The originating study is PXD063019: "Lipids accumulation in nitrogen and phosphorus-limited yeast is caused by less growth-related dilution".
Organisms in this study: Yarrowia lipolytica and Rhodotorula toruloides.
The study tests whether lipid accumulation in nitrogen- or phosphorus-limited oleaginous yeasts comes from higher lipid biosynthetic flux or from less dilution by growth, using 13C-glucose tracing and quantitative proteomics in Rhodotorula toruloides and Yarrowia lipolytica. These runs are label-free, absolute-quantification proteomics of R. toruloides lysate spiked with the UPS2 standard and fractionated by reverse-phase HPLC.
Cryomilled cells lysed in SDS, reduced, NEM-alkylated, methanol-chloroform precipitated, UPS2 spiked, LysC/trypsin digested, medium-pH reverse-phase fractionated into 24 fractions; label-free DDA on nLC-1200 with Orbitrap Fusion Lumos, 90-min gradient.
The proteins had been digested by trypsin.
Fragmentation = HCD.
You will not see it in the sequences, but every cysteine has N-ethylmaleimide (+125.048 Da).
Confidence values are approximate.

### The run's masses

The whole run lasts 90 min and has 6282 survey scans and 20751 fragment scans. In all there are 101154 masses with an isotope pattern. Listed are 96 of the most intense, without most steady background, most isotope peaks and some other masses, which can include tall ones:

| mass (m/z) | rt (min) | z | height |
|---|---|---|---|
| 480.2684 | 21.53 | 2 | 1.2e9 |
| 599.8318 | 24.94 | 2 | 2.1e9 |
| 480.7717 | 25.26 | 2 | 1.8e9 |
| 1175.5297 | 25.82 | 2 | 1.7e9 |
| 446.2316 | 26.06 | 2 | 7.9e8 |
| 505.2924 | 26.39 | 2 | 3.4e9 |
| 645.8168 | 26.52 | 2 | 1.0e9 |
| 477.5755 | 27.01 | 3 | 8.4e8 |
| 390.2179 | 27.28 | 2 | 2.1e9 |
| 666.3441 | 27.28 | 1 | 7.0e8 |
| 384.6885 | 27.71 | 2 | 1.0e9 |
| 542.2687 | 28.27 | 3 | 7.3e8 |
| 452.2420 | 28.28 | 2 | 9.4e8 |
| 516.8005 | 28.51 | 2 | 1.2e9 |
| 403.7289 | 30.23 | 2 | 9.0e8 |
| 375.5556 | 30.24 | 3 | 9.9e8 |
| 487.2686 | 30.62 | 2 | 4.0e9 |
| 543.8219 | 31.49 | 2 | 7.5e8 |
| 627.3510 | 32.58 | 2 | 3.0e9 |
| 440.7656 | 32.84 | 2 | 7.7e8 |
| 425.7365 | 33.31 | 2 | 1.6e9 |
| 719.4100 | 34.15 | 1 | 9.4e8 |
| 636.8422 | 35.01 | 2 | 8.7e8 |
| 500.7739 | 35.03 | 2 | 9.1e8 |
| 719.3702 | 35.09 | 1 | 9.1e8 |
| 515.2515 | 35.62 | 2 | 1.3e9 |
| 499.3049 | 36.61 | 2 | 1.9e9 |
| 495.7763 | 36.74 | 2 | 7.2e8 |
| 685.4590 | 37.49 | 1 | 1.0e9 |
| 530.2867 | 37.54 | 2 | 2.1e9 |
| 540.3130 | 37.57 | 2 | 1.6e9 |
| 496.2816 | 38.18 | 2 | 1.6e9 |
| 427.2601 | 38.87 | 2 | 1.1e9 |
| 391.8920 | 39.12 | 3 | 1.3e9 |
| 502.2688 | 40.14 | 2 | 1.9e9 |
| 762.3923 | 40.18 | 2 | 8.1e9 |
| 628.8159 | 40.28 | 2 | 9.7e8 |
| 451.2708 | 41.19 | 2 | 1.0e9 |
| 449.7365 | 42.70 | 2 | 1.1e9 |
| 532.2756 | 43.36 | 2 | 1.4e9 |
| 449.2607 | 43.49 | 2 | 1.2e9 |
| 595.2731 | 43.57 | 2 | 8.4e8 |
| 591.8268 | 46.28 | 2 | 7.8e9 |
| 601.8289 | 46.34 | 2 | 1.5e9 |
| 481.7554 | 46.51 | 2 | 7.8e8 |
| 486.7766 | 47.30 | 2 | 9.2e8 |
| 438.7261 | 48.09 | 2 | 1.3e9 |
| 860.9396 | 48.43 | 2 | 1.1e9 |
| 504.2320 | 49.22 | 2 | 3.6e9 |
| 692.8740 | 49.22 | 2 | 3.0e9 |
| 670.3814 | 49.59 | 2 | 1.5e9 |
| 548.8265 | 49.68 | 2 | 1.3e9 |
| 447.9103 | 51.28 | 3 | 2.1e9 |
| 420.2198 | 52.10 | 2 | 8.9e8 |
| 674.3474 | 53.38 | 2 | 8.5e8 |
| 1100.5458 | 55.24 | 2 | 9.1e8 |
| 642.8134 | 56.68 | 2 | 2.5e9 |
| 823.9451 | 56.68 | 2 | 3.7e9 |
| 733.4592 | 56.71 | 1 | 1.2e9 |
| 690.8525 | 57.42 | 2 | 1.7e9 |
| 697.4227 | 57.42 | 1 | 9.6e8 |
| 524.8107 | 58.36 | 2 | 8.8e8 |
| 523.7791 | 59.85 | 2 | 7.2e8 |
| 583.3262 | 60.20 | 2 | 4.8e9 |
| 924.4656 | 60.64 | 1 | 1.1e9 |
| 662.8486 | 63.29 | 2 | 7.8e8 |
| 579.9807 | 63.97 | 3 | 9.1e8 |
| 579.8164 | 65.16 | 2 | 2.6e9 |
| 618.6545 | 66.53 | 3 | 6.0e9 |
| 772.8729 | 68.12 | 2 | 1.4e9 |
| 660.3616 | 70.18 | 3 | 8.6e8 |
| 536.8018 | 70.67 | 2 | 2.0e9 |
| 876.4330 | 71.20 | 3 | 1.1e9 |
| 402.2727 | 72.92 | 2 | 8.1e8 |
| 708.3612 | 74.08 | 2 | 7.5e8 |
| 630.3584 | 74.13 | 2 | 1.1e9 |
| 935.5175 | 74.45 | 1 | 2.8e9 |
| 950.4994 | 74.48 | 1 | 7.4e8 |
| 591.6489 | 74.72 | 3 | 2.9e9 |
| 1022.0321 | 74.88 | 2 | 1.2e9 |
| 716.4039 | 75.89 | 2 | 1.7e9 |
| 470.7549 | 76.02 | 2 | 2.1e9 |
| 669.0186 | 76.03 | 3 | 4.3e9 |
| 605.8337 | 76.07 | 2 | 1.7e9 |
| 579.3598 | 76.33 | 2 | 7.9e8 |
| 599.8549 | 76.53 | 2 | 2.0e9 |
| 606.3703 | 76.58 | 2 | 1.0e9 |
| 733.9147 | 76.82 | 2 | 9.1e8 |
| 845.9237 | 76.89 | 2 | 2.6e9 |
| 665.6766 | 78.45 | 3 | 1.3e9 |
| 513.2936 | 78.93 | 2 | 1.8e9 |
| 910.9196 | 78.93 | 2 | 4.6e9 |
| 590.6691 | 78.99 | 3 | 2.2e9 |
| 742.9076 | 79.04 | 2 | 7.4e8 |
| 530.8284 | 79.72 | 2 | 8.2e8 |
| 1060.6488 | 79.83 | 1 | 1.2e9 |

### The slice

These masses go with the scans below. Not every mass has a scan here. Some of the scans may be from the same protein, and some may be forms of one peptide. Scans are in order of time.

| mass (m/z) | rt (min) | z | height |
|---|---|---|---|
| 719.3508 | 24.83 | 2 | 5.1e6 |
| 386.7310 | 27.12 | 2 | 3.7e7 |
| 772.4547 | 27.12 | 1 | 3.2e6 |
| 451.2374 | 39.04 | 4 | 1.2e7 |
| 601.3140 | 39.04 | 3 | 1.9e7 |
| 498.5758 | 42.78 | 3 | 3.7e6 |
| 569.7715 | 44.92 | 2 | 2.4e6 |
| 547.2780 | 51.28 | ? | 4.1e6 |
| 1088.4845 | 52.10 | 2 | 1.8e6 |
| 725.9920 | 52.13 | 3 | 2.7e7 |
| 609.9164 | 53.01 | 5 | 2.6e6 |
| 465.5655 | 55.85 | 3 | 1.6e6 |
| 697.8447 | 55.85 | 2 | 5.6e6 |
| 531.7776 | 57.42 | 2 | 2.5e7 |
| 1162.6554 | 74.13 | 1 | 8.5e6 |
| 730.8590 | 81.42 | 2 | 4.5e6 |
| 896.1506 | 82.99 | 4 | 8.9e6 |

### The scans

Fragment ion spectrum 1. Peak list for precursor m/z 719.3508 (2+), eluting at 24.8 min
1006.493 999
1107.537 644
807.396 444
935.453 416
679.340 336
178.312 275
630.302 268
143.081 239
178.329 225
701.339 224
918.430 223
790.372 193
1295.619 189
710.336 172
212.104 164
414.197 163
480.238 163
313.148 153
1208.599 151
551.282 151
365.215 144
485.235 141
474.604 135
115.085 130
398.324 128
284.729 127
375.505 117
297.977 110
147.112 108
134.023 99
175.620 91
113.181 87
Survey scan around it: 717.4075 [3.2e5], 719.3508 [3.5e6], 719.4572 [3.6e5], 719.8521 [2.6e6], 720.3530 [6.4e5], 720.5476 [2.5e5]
Proposed peptide: AASTTAQQQADFAK
Match probability: 0.99
Explained peaks: 147.112 y1, 365.215 y3, 480.238 y4, 551.282 y5, 679.340 y6, 807.396 y7, 935.453 y8, 1006.493 y9, 1107.537 y10, 1208.599 y11, 1295.619 y12, 143.081 b2, 790.372 y7-NH3, 918.430 y8-NH3, 212.104 b3-H2O, 313.148 b4-H2O, 414.197 b5-H2O, 485.235 b6-H2O, 115.085 a2, 710.336 precursor-H2O^2+

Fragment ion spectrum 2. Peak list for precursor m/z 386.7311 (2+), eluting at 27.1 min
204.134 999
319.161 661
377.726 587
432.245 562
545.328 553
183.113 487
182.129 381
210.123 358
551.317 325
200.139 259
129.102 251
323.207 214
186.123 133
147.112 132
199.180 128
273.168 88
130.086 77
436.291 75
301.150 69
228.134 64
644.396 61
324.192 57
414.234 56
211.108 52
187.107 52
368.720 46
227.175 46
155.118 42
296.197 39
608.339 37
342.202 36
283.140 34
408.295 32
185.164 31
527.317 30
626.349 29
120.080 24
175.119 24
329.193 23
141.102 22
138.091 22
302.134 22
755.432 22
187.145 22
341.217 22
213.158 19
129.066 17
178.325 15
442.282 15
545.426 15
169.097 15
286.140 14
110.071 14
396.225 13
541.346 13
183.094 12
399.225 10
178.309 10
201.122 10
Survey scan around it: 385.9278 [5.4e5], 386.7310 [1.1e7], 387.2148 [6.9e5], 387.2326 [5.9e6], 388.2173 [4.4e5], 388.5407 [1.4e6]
Proposed peptide: QVIIDGK
Match probability: 0.99
Explained peaks: 147.112 y1, 204.134 y2, 319.161 y3, 432.245 y4, 545.328 y5, 273.168 y5^2+, 644.396 y6, 228.134 b2, 341.217 b3, 626.349 b6, 129.102 y1-H2O, 130.086 y1-NH3, 186.123 y2-H2O, 187.107 y2-NH3, 301.150 y3-H2O, 302.134 y3-NH3, 414.234 y4-H2O, 527.317 y5-H2O, 210.123 b2-H2O, 211.108 b2-NH3, 323.207 b3-H2O, 324.192 b3-NH3, 436.291 b4-H2O, 551.317 b5-H2O, 608.339 b6-H2O, 200.139 a2, 377.726 precursor-H2O^2+, 185.164 internal-VI-CO, 199.180 internal-II-CO, 213.158 internal-VI, 227.175 internal-II, 286.140 internal-IDG, 342.202 internal-IID, 399.225 internal-IIDG

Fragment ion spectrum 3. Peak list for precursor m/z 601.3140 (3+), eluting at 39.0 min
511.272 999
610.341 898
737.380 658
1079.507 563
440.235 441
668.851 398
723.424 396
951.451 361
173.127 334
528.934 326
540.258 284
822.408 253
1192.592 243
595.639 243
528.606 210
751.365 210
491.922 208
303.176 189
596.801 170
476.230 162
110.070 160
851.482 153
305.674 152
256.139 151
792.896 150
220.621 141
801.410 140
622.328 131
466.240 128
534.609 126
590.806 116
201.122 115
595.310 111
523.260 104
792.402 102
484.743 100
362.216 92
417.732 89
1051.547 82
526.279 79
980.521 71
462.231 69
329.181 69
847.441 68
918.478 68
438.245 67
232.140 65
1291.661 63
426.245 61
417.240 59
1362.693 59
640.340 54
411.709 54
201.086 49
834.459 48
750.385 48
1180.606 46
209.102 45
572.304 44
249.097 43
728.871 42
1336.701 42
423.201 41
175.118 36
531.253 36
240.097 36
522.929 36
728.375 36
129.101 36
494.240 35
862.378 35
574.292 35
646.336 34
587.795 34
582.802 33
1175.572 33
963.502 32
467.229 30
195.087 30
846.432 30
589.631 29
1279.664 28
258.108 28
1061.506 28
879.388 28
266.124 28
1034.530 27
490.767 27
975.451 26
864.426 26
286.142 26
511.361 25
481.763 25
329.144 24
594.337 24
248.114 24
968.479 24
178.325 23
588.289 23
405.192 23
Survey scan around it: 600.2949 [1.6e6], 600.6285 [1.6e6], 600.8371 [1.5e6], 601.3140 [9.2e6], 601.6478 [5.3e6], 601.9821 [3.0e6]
Proposed peptide: SIQHGVEAEQLVAHAGR
Match probability: 0.99
Explained peaks: 175.118 y1, 232.140 y2, 303.176 y3, 440.235 y4, 220.621 y4^2+, 511.272 y5, 256.139 y5^2+, 610.341 y6, 305.674 y6^2+, 723.424 y7, 362.216 y7^2+, 851.482 y8, 426.245 y8^2+, 980.521 y9, 490.767 y9^2+, 526.279 y10^2+, 1180.606 y11, 590.806 y11^2+, 1279.664 y12, 640.340 y12^2+, 1336.701 y13, 668.851 y13^2+, 737.380 y14^2+, 491.922 y14^3+, 801.410 y15^2+, 534.609 y15^3+, 572.304 y16^3+, 201.122 b2, 329.181 b3, 466.240 b4, 523.260 b5, 622.328 b6, 751.365 b7, 822.408 b8, 411.709 b8^2+, 951.451 b9, 476.230 b9^2+, 1079.507 b10, 540.258 b10^2+, 1192.592 b11, 596.801 b11^2+, 1291.661 b12, 646.336 b12^2+, 1362.693 b13, 750.385 b14^2+, 834.459 y8-NH3, 417.732 y8-NH3^2+, 963.502 y9-NH3, 481.763 y9-H2O^2+, 1034.530 y10-NH3, 728.375 y14-H2O^2+, 728.871 y14-NH3^2+, 792.402 y15-H2O^2+, 792.896 y15-NH3^2+, 467.229 b9-H2O^2+, 1061.506 b10-H2O, 531.253 b10-H2O^2+, 1175.572 b11-NH3, 587.795 b11-H2O^2+, 588.289 b11-NH3^2+, 173.127 a2, 438.245 a4, 594.337 a6, 595.310 precursor-H2O^3+, 595.639 precursor-NH3^3+, 195.087 internal-HG, 201.086 internal-EA, 209.102 internal-AH, 240.097 internal-EQ-H2O, 258.108 internal-EQ, 266.124 internal-QH, 329.144 internal-AEQ, 110.070 imm. H

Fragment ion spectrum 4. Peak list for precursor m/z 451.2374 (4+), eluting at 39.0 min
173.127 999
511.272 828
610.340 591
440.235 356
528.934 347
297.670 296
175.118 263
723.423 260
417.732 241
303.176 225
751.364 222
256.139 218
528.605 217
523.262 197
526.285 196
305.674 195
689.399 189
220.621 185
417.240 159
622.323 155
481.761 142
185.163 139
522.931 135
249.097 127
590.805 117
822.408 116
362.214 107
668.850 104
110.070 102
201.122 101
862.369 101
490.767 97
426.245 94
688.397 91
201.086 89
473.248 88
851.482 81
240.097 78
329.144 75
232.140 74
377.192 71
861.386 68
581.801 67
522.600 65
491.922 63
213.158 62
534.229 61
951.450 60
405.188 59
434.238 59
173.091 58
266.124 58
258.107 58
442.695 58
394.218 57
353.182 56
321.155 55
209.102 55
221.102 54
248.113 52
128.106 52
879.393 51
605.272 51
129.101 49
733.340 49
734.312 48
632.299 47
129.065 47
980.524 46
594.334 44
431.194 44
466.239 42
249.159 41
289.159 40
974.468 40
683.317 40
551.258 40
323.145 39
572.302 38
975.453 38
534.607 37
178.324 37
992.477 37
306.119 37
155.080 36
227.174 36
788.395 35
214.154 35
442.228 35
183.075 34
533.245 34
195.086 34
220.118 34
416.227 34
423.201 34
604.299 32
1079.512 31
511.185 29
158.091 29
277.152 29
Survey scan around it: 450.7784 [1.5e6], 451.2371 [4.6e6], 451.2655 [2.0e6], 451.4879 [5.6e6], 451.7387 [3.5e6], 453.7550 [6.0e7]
The same neutral mass as scan 3, at another charge and at about the same time. The peaks in common include scan 3's y9, y9^2+, y10^2+, y11^2+, y13^2+, y14^3+, y15^3+ and y16^3+.
Proposed peptide: SIQHGVEAEQLVAHAGR
Match probability: 0.99
Explained peaks: 175.118 y1, 232.140 y2, 303.176 y3, 440.235 y4, 220.621 y4^2+, 511.272 y5, 256.139 y5^2+, 610.340 y6, 305.674 y6^2+, 723.423 y7, 362.214 y7^2+, 851.482 y8, 426.245 y8^2+, 980.524 y9, 490.767 y9^2+, 526.285 y10^2+, 590.805 y11^2+, 668.850 y13^2+, 491.922 y14^3+, 534.607 y15^3+, 572.302 y16^3+, 201.122 b2, 466.239 b4, 523.262 b5, 622.323 b6, 751.364 b7, 822.408 b8, 951.450 b9, 1079.512 b10, 158.091 y1-NH3, 417.732 y8-NH3^2+, 481.761 y9-H2O^2+, 581.801 y11-H2O^2+, 173.127 a2, 594.334 a6, 129.065 internal-AG, 173.091 internal-EA-CO, 183.075 internal-EA-H2O, 185.163 internal-LV-CO, 195.086 internal-HG, 201.086 internal-EA, 209.102 internal-AH, 213.158 internal-LV, 240.097 internal-EQ-H2O, 258.107 internal-EQ, 266.124 internal-QH, 323.145 internal-QHG, 329.144 internal-AEQ, 423.201 internal-HGVE, 442.228 internal-AEQL, 110.070 imm. H

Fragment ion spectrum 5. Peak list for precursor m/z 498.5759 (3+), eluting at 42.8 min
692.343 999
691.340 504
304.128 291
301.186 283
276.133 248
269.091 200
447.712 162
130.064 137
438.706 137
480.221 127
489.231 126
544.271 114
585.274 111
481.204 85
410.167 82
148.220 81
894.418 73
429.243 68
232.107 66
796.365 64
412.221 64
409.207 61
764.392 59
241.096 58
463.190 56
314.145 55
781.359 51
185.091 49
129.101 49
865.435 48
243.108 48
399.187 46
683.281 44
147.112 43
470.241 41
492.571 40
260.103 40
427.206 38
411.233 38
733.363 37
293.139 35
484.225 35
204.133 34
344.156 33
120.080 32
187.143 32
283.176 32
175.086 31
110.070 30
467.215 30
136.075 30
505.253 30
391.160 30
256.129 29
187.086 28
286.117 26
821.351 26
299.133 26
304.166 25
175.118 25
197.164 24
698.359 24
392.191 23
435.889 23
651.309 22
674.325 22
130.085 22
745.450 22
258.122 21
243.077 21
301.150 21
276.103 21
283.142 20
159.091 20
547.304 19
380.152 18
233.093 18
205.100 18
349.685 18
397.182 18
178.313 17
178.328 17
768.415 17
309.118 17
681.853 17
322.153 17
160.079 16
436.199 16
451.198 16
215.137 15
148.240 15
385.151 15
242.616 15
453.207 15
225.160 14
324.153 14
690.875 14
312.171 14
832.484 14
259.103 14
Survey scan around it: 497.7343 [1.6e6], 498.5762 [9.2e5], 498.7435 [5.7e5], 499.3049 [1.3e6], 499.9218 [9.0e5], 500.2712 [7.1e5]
Proposed peptide: MGHDIELLTGHDR
Match probability: 0.85
Explained peaks: 175.118 y1, 427.206 y3, 484.225 y4, 242.616 y4^2+, 585.274 y5, 293.139 y5^2+, 698.359 y6, 349.685 y6^2+, 435.889 y11^3+, 683.281 b6, 796.365 b7, 205.100 y3-H2O^2+, 492.571 precursor-H2O^3+, 110.070 imm. H

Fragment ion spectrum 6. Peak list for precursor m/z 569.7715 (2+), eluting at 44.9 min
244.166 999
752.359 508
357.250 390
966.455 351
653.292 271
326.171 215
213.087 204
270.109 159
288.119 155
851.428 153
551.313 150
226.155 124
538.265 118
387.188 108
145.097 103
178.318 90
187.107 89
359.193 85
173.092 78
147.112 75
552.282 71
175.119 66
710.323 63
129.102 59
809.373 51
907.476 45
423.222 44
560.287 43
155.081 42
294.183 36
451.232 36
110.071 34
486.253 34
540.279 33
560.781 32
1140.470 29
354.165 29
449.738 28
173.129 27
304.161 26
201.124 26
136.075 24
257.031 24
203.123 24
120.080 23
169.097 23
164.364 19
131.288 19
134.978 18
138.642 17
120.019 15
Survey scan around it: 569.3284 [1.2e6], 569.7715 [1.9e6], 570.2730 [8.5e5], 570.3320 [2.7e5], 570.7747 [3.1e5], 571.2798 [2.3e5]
Proposed peptide: ATDVVDSFER
Match probability: 0.99
Explained peaks: 175.119 y1, 304.161 y2, 451.232 y3, 538.265 y4, 653.292 y5, 752.359 y6, 851.428 y7, 966.455 y8, 173.092 b2, 288.119 b3, 387.188 b4, 486.253 b5, 155.081 b2-H2O, 270.109 b3-H2O, 145.097 a2, 359.193 a4, 120.080 imm. F

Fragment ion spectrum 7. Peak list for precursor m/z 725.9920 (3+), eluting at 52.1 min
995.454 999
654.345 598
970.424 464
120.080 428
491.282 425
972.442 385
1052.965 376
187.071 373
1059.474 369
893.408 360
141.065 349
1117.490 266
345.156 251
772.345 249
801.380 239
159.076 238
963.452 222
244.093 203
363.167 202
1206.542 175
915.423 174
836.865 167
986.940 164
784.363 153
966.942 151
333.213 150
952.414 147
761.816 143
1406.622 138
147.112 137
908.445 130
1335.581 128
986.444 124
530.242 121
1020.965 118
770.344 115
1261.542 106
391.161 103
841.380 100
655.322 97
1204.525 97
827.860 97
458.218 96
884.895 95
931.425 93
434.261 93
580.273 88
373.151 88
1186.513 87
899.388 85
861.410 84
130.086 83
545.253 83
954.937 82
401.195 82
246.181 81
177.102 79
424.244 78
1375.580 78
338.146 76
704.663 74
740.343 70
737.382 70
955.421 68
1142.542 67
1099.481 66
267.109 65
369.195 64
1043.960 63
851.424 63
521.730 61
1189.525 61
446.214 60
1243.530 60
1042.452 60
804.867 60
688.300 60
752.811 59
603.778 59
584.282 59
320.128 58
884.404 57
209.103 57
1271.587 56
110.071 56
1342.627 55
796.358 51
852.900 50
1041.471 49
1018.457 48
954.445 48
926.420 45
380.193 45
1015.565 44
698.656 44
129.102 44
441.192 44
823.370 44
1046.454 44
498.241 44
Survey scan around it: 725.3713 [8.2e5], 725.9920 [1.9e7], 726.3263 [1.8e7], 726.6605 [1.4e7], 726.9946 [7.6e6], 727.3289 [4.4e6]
Proposed peptide: ADGFIEHAEFSGNM[+15.9949]YGTSVK
Match probability: 0.99
Explained peaks: 147.112 y1, 246.181 y2, 333.213 y3, 434.261 y4, 491.282 y5, 654.345 y6, 801.380 y7, 401.195 y7^2+, 915.423 y8, 458.218 y8^2+, 972.442 y9, 1059.474 y10, 530.242 y10^2+, 1206.542 y11, 603.778 y11^2+, 1335.581 y12, 1406.622 y13, 772.345 y14^2+, 836.865 y15^2+, 893.408 y16^2+, 966.942 y17^2+, 995.454 y18^2+, 1052.965 y19^2+, 187.071 b2, 244.093 b3, 391.161 b4, 770.344 b7, 841.380 b8, 970.424 b9, 1117.490 b10, 1204.525 b11, 1261.542 b12, 1375.580 b13, 688.300 b13^2+, 761.816 b14^2+, 129.102 y1-H2O, 130.086 y1-NH3, 737.382 y7-CH4SO, 369.195 y7-CH4SO^2+, 851.424 y8-CH4SO, 908.445 y9-CH4SO, 955.421 y9-NH3, 1041.471 y10-H2O, 1042.452 y10-NH3, 498.241 y10-CH4SO^2+, 521.730 y10-NH3^2+, 1142.542 y11-CH4SO, 1189.525 y11-NH3, 1271.587 y12-CH4SO, 1342.627 y13-CH4SO, 740.343 y14-CH4SO^2+, 804.867 y15-CH4SO^2+, 827.860 y15-H2O^2+, 861.410 y16-CH4SO^2+, 884.404 y16-H2O^2+, 884.895 y16-NH3^2+, 963.452 y18-CH4SO^2+, 986.444 y18-H2O^2+, 986.940 y18-NH3^2+, 1020.965 y19-CH4SO^2+, 1043.960 y19-H2O^2+, 373.151 b4-H2O, 823.370 b8-H2O, 952.414 b9-H2O, 1099.481 b10-H2O, 1186.513 b11-H2O, 1243.530 b12-H2O, 752.811 b14-H2O^2+, 159.076 a2, 363.167 a4, 704.663 precursor-CH4SO^3+, 209.103 internal-HA, 267.109 internal-EH, 338.146 internal-EHA, 380.193 internal-IEH, 110.071 imm. H, 120.080 imm. F

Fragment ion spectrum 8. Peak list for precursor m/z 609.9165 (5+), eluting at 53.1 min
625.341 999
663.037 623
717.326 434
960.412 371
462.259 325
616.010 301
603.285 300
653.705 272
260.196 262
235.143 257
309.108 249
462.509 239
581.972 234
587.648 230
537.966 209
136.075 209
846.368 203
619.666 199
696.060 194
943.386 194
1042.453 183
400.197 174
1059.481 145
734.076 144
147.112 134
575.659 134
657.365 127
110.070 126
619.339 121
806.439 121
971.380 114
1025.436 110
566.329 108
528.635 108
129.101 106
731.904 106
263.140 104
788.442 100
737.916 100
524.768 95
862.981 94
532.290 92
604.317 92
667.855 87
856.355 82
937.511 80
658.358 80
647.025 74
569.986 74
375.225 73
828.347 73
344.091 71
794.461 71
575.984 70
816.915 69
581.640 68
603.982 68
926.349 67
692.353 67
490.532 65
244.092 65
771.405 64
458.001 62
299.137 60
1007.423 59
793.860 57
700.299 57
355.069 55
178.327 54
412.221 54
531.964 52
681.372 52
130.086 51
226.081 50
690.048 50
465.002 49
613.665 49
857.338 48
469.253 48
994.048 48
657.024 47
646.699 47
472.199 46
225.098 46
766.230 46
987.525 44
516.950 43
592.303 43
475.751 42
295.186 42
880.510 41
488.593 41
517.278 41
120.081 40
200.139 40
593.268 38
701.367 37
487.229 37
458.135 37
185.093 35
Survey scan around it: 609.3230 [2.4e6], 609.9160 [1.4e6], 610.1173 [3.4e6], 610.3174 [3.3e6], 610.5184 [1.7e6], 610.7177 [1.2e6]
Proposed peptide: YVHSAGVVHRDLKPSNILVNENCDLK
Match probability: 0.99
Explained peaks: 147.112 y1, 260.196 y2, 375.225 y3, 603.285 y4, 717.326 y5, 846.368 y6, 960.412 y7, 1059.481 y8, 263.140 b2, 400.197 b3, 487.229 b4, 475.751 b9^2+, 667.855 b12^2+, 731.904 b13^2+, 587.648 b16^3+, 937.511 b17^2+, 625.341 b17^3+, 994.048 b18^2+, 663.037 b18^3+, 696.060 b19^3+, 734.076 b20^3+, 129.101 y1-H2O, 130.086 y1-NH3, 700.299 y5-NH3, 828.347 y6-H2O, 943.386 y7-NH3, 472.199 y7-NH3^2+, 1042.453 y8-NH3, 235.143 a2, 185.093 internal-PS, 225.098 internal-HS, 226.081 internal-NE-H2O, 244.092 internal-NE, 299.137 internal-PSN, 344.091 internal-CD, 412.221 internal-PSNI, 458.135 internal-NCD, 110.070 imm. H, 136.075 imm. Y

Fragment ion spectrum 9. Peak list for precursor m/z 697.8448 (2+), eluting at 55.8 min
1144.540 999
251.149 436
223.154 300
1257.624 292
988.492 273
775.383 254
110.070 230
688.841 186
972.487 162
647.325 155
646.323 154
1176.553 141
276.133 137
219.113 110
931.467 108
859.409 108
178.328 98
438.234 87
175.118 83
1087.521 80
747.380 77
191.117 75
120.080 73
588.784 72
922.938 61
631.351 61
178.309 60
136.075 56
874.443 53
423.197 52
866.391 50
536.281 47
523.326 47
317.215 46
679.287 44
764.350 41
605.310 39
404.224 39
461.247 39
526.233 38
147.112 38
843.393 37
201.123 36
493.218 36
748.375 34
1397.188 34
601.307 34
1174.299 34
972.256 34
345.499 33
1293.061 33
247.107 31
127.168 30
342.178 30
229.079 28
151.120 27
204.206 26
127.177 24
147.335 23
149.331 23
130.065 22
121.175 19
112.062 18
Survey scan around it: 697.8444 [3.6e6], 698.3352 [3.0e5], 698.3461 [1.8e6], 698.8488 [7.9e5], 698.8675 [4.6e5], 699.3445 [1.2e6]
Proposed peptide: HLGDLCGIGGTAR
Match probability: 0.99
Explained peaks: 175.118 y1, 404.224 y4, 461.247 y5, 631.351 y7, 859.409 y8, 972.487 y9, 1087.521 y10, 1144.540 y11, 1257.624 y12, 251.149 b2, 423.197 b4, 536.281 b5, 223.154 a2, 688.841 precursor-H2O^2+, 110.070 imm. H

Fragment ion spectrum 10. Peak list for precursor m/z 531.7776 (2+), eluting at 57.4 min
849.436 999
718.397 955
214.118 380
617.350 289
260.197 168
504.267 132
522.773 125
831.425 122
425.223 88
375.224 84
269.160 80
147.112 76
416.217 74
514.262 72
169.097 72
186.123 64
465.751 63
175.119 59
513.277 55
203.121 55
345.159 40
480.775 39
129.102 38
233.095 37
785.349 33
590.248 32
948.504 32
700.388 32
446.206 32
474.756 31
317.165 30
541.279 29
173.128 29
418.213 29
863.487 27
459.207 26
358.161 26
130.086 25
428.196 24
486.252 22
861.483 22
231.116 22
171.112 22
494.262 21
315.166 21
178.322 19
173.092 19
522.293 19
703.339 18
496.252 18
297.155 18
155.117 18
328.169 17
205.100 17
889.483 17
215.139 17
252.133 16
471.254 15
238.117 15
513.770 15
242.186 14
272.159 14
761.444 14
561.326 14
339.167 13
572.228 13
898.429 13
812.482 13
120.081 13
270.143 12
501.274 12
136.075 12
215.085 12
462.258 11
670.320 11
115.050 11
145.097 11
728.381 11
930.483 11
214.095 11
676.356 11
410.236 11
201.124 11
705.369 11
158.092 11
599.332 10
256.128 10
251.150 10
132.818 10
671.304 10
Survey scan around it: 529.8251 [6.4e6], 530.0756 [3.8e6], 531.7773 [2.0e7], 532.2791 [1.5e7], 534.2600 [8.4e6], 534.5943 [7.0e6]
Proposed peptide: GGVMTLEDLK
Match probability: 0.99
Explained peaks: 147.112 y1, 260.197 y2, 375.224 y3, 504.267 y4, 617.350 y5, 718.397 y6, 849.436 y7, 425.223 y7^2+, 948.504 y8, 474.756 y8^2+, 115.050 b2, 214.118 b3, 345.159 b4, 446.206 b5, 129.102 y1-H2O, 130.086 y1-NH3, 242.186 y2-H2O, 486.252 y4-H2O, 700.388 y6-H2O, 831.425 y7-H2O, 416.217 y7-H2O^2+, 465.751 y8-H2O^2+, 494.262 y9-H2O^2+, 428.196 b5-H2O, 541.279 b6-H2O, 670.320 b7-H2O, 785.349 b8-H2O, 898.429 b9-H2O, 186.123 a3, 317.165 a4, 418.213 a5, 522.773 precursor-H2O^2+, 203.121 internal-VM-CO, 205.100 internal-MT-CO, 215.085 internal-MT-H2O, 215.139 internal-TL, 231.116 internal-VM, 233.095 internal-MT, 358.161 internal-LED, 459.207 internal-TLED

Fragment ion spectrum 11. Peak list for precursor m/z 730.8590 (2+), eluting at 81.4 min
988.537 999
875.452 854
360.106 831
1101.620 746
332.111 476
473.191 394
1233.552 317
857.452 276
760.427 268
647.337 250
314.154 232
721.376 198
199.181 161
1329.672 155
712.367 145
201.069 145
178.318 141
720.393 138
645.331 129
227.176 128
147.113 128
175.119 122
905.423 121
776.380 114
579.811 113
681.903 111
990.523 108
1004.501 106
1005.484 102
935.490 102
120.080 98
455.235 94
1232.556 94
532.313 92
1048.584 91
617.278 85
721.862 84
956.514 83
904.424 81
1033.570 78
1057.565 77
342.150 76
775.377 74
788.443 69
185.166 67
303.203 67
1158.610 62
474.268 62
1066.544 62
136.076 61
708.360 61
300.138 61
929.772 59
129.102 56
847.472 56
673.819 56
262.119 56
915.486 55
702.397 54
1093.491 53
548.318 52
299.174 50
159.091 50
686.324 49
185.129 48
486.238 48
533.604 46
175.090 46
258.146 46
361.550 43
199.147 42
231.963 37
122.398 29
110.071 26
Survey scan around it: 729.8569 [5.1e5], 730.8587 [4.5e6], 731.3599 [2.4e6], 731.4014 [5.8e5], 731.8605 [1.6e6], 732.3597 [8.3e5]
Proposed peptide: MCILDIDTQGVK
Match probability: 0.99
Explained peaks: 147.113 y1, 303.203 y3, 532.313 y5, 647.337 y6, 760.427 y7, 875.452 y8, 988.537 y9, 1101.620 y10, 1329.672 y11, 360.106 b2, 473.191 b3, 129.102 y1-H2O, 332.111 a2, 721.862 precursor-H2O^2+, 199.181 internal-IL-CO, 227.176 internal-IL, 314.154 internal-CI-CO, 342.150 internal-CI, 455.235 internal-CIL

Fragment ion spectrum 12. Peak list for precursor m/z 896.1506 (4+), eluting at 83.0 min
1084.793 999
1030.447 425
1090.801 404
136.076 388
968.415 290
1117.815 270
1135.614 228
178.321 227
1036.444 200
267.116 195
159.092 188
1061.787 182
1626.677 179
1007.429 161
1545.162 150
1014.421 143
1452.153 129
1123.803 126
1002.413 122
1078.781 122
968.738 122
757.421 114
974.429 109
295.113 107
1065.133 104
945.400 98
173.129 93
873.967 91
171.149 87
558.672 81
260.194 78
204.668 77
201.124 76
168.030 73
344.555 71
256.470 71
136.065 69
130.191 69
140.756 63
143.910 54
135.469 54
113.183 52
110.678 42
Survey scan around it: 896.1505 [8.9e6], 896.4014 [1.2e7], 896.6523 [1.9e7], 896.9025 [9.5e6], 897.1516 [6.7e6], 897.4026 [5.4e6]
Proposed peptide: no peptide assigned

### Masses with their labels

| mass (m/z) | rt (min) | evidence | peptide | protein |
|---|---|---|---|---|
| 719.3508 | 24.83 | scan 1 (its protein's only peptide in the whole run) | AASTTAQQQADFAK | BY PROTMAP: gi|472588354|gb|EMS25826.1| chromatin SPT2 family protein [Rhodosporidium toruloides NP11] gi|647396145|emb|CDR38168.1| RHTO0S03e04962g1_1 [Rhodosporidium toruloides] (A0A0K3C7K9) (rests on one peptide) |
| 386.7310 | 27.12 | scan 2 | QVIIDGK | Guanylate kinase (A0A0K3CQM3) |
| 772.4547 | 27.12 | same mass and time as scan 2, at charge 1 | QVIIDGK | Guanylate kinase (A0A0K3CQM3) |
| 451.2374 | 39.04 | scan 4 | SIQHGVEAEQLVAHAGR | mRNA guanylyltransferase (A0A2T0AIY6) |
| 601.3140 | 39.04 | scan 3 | SIQHGVEAEQLVAHAGR | mRNA guanylyltransferase (A0A2T0AIY6) |
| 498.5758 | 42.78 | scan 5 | MGHDIELLTGHDR | Lincomycin-condensing protein lmbA (A0A0K3CMQ4) |
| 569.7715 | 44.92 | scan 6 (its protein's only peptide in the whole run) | ATDVVDSFER | RHTO0S06e11804g1_1 (A0A061AXH4) (rests on one peptide) |
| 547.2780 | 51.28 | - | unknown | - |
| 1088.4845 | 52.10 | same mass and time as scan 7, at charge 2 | ADGFIEHAEFSGNM[+15.9949]YGTSVK | Guanylate kinase (A0A0K3CQM3) |
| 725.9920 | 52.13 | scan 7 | ADGFIEHAEFSGNM[+15.9949]YGTSVK | Guanylate kinase (A0A0K3CQM3) |
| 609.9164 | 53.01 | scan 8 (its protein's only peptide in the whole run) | YVHSAGVVHRDLKPSNILVNENCDLK | Mitogen-activated protein kinase (A0A061BG05) (rests on one peptide) |
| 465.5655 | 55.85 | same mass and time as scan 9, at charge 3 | HLGDLCGIGGTAR | mRNA guanylyltransferase (A0A2T0AIY6) |
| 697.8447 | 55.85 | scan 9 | HLGDLCGIGGTAR | mRNA guanylyltransferase (A0A2T0AIY6) |
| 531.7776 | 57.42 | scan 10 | GGVMTLEDLK | Lincomycin-condensing protein lmbA (A0A0K3CMQ4) |
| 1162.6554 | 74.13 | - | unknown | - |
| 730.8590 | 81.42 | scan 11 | MCILDIDTQGVK | Guanylate kinase (A0A0K3CQM3) |
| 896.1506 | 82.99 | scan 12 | unknown | - |

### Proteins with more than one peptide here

- Scans 2, 7 and 11: 3 peptides of Guanylate kinase (FGENESH: predicted gene_16.160, A0A0K3CQM3). These scans cover residues 71-90, 101-112 and 188-194 of its 207 residues.
- Scans 3, 4 and 9: 2 peptides of mRNA guanylyltransferase (AAT19DRAFT_9049, A0A2T0AIY6). These scans cover residues 140-152 and 458-474 of its 532 residues.
- Scans 5 and 10: 2 peptides of Lincomycin-condensing protein lmbA (FGENESH: predicted gene_12.279, A0A0K3CMQ4). These scans cover residues 252-261 and 542-554 of its 587 residues.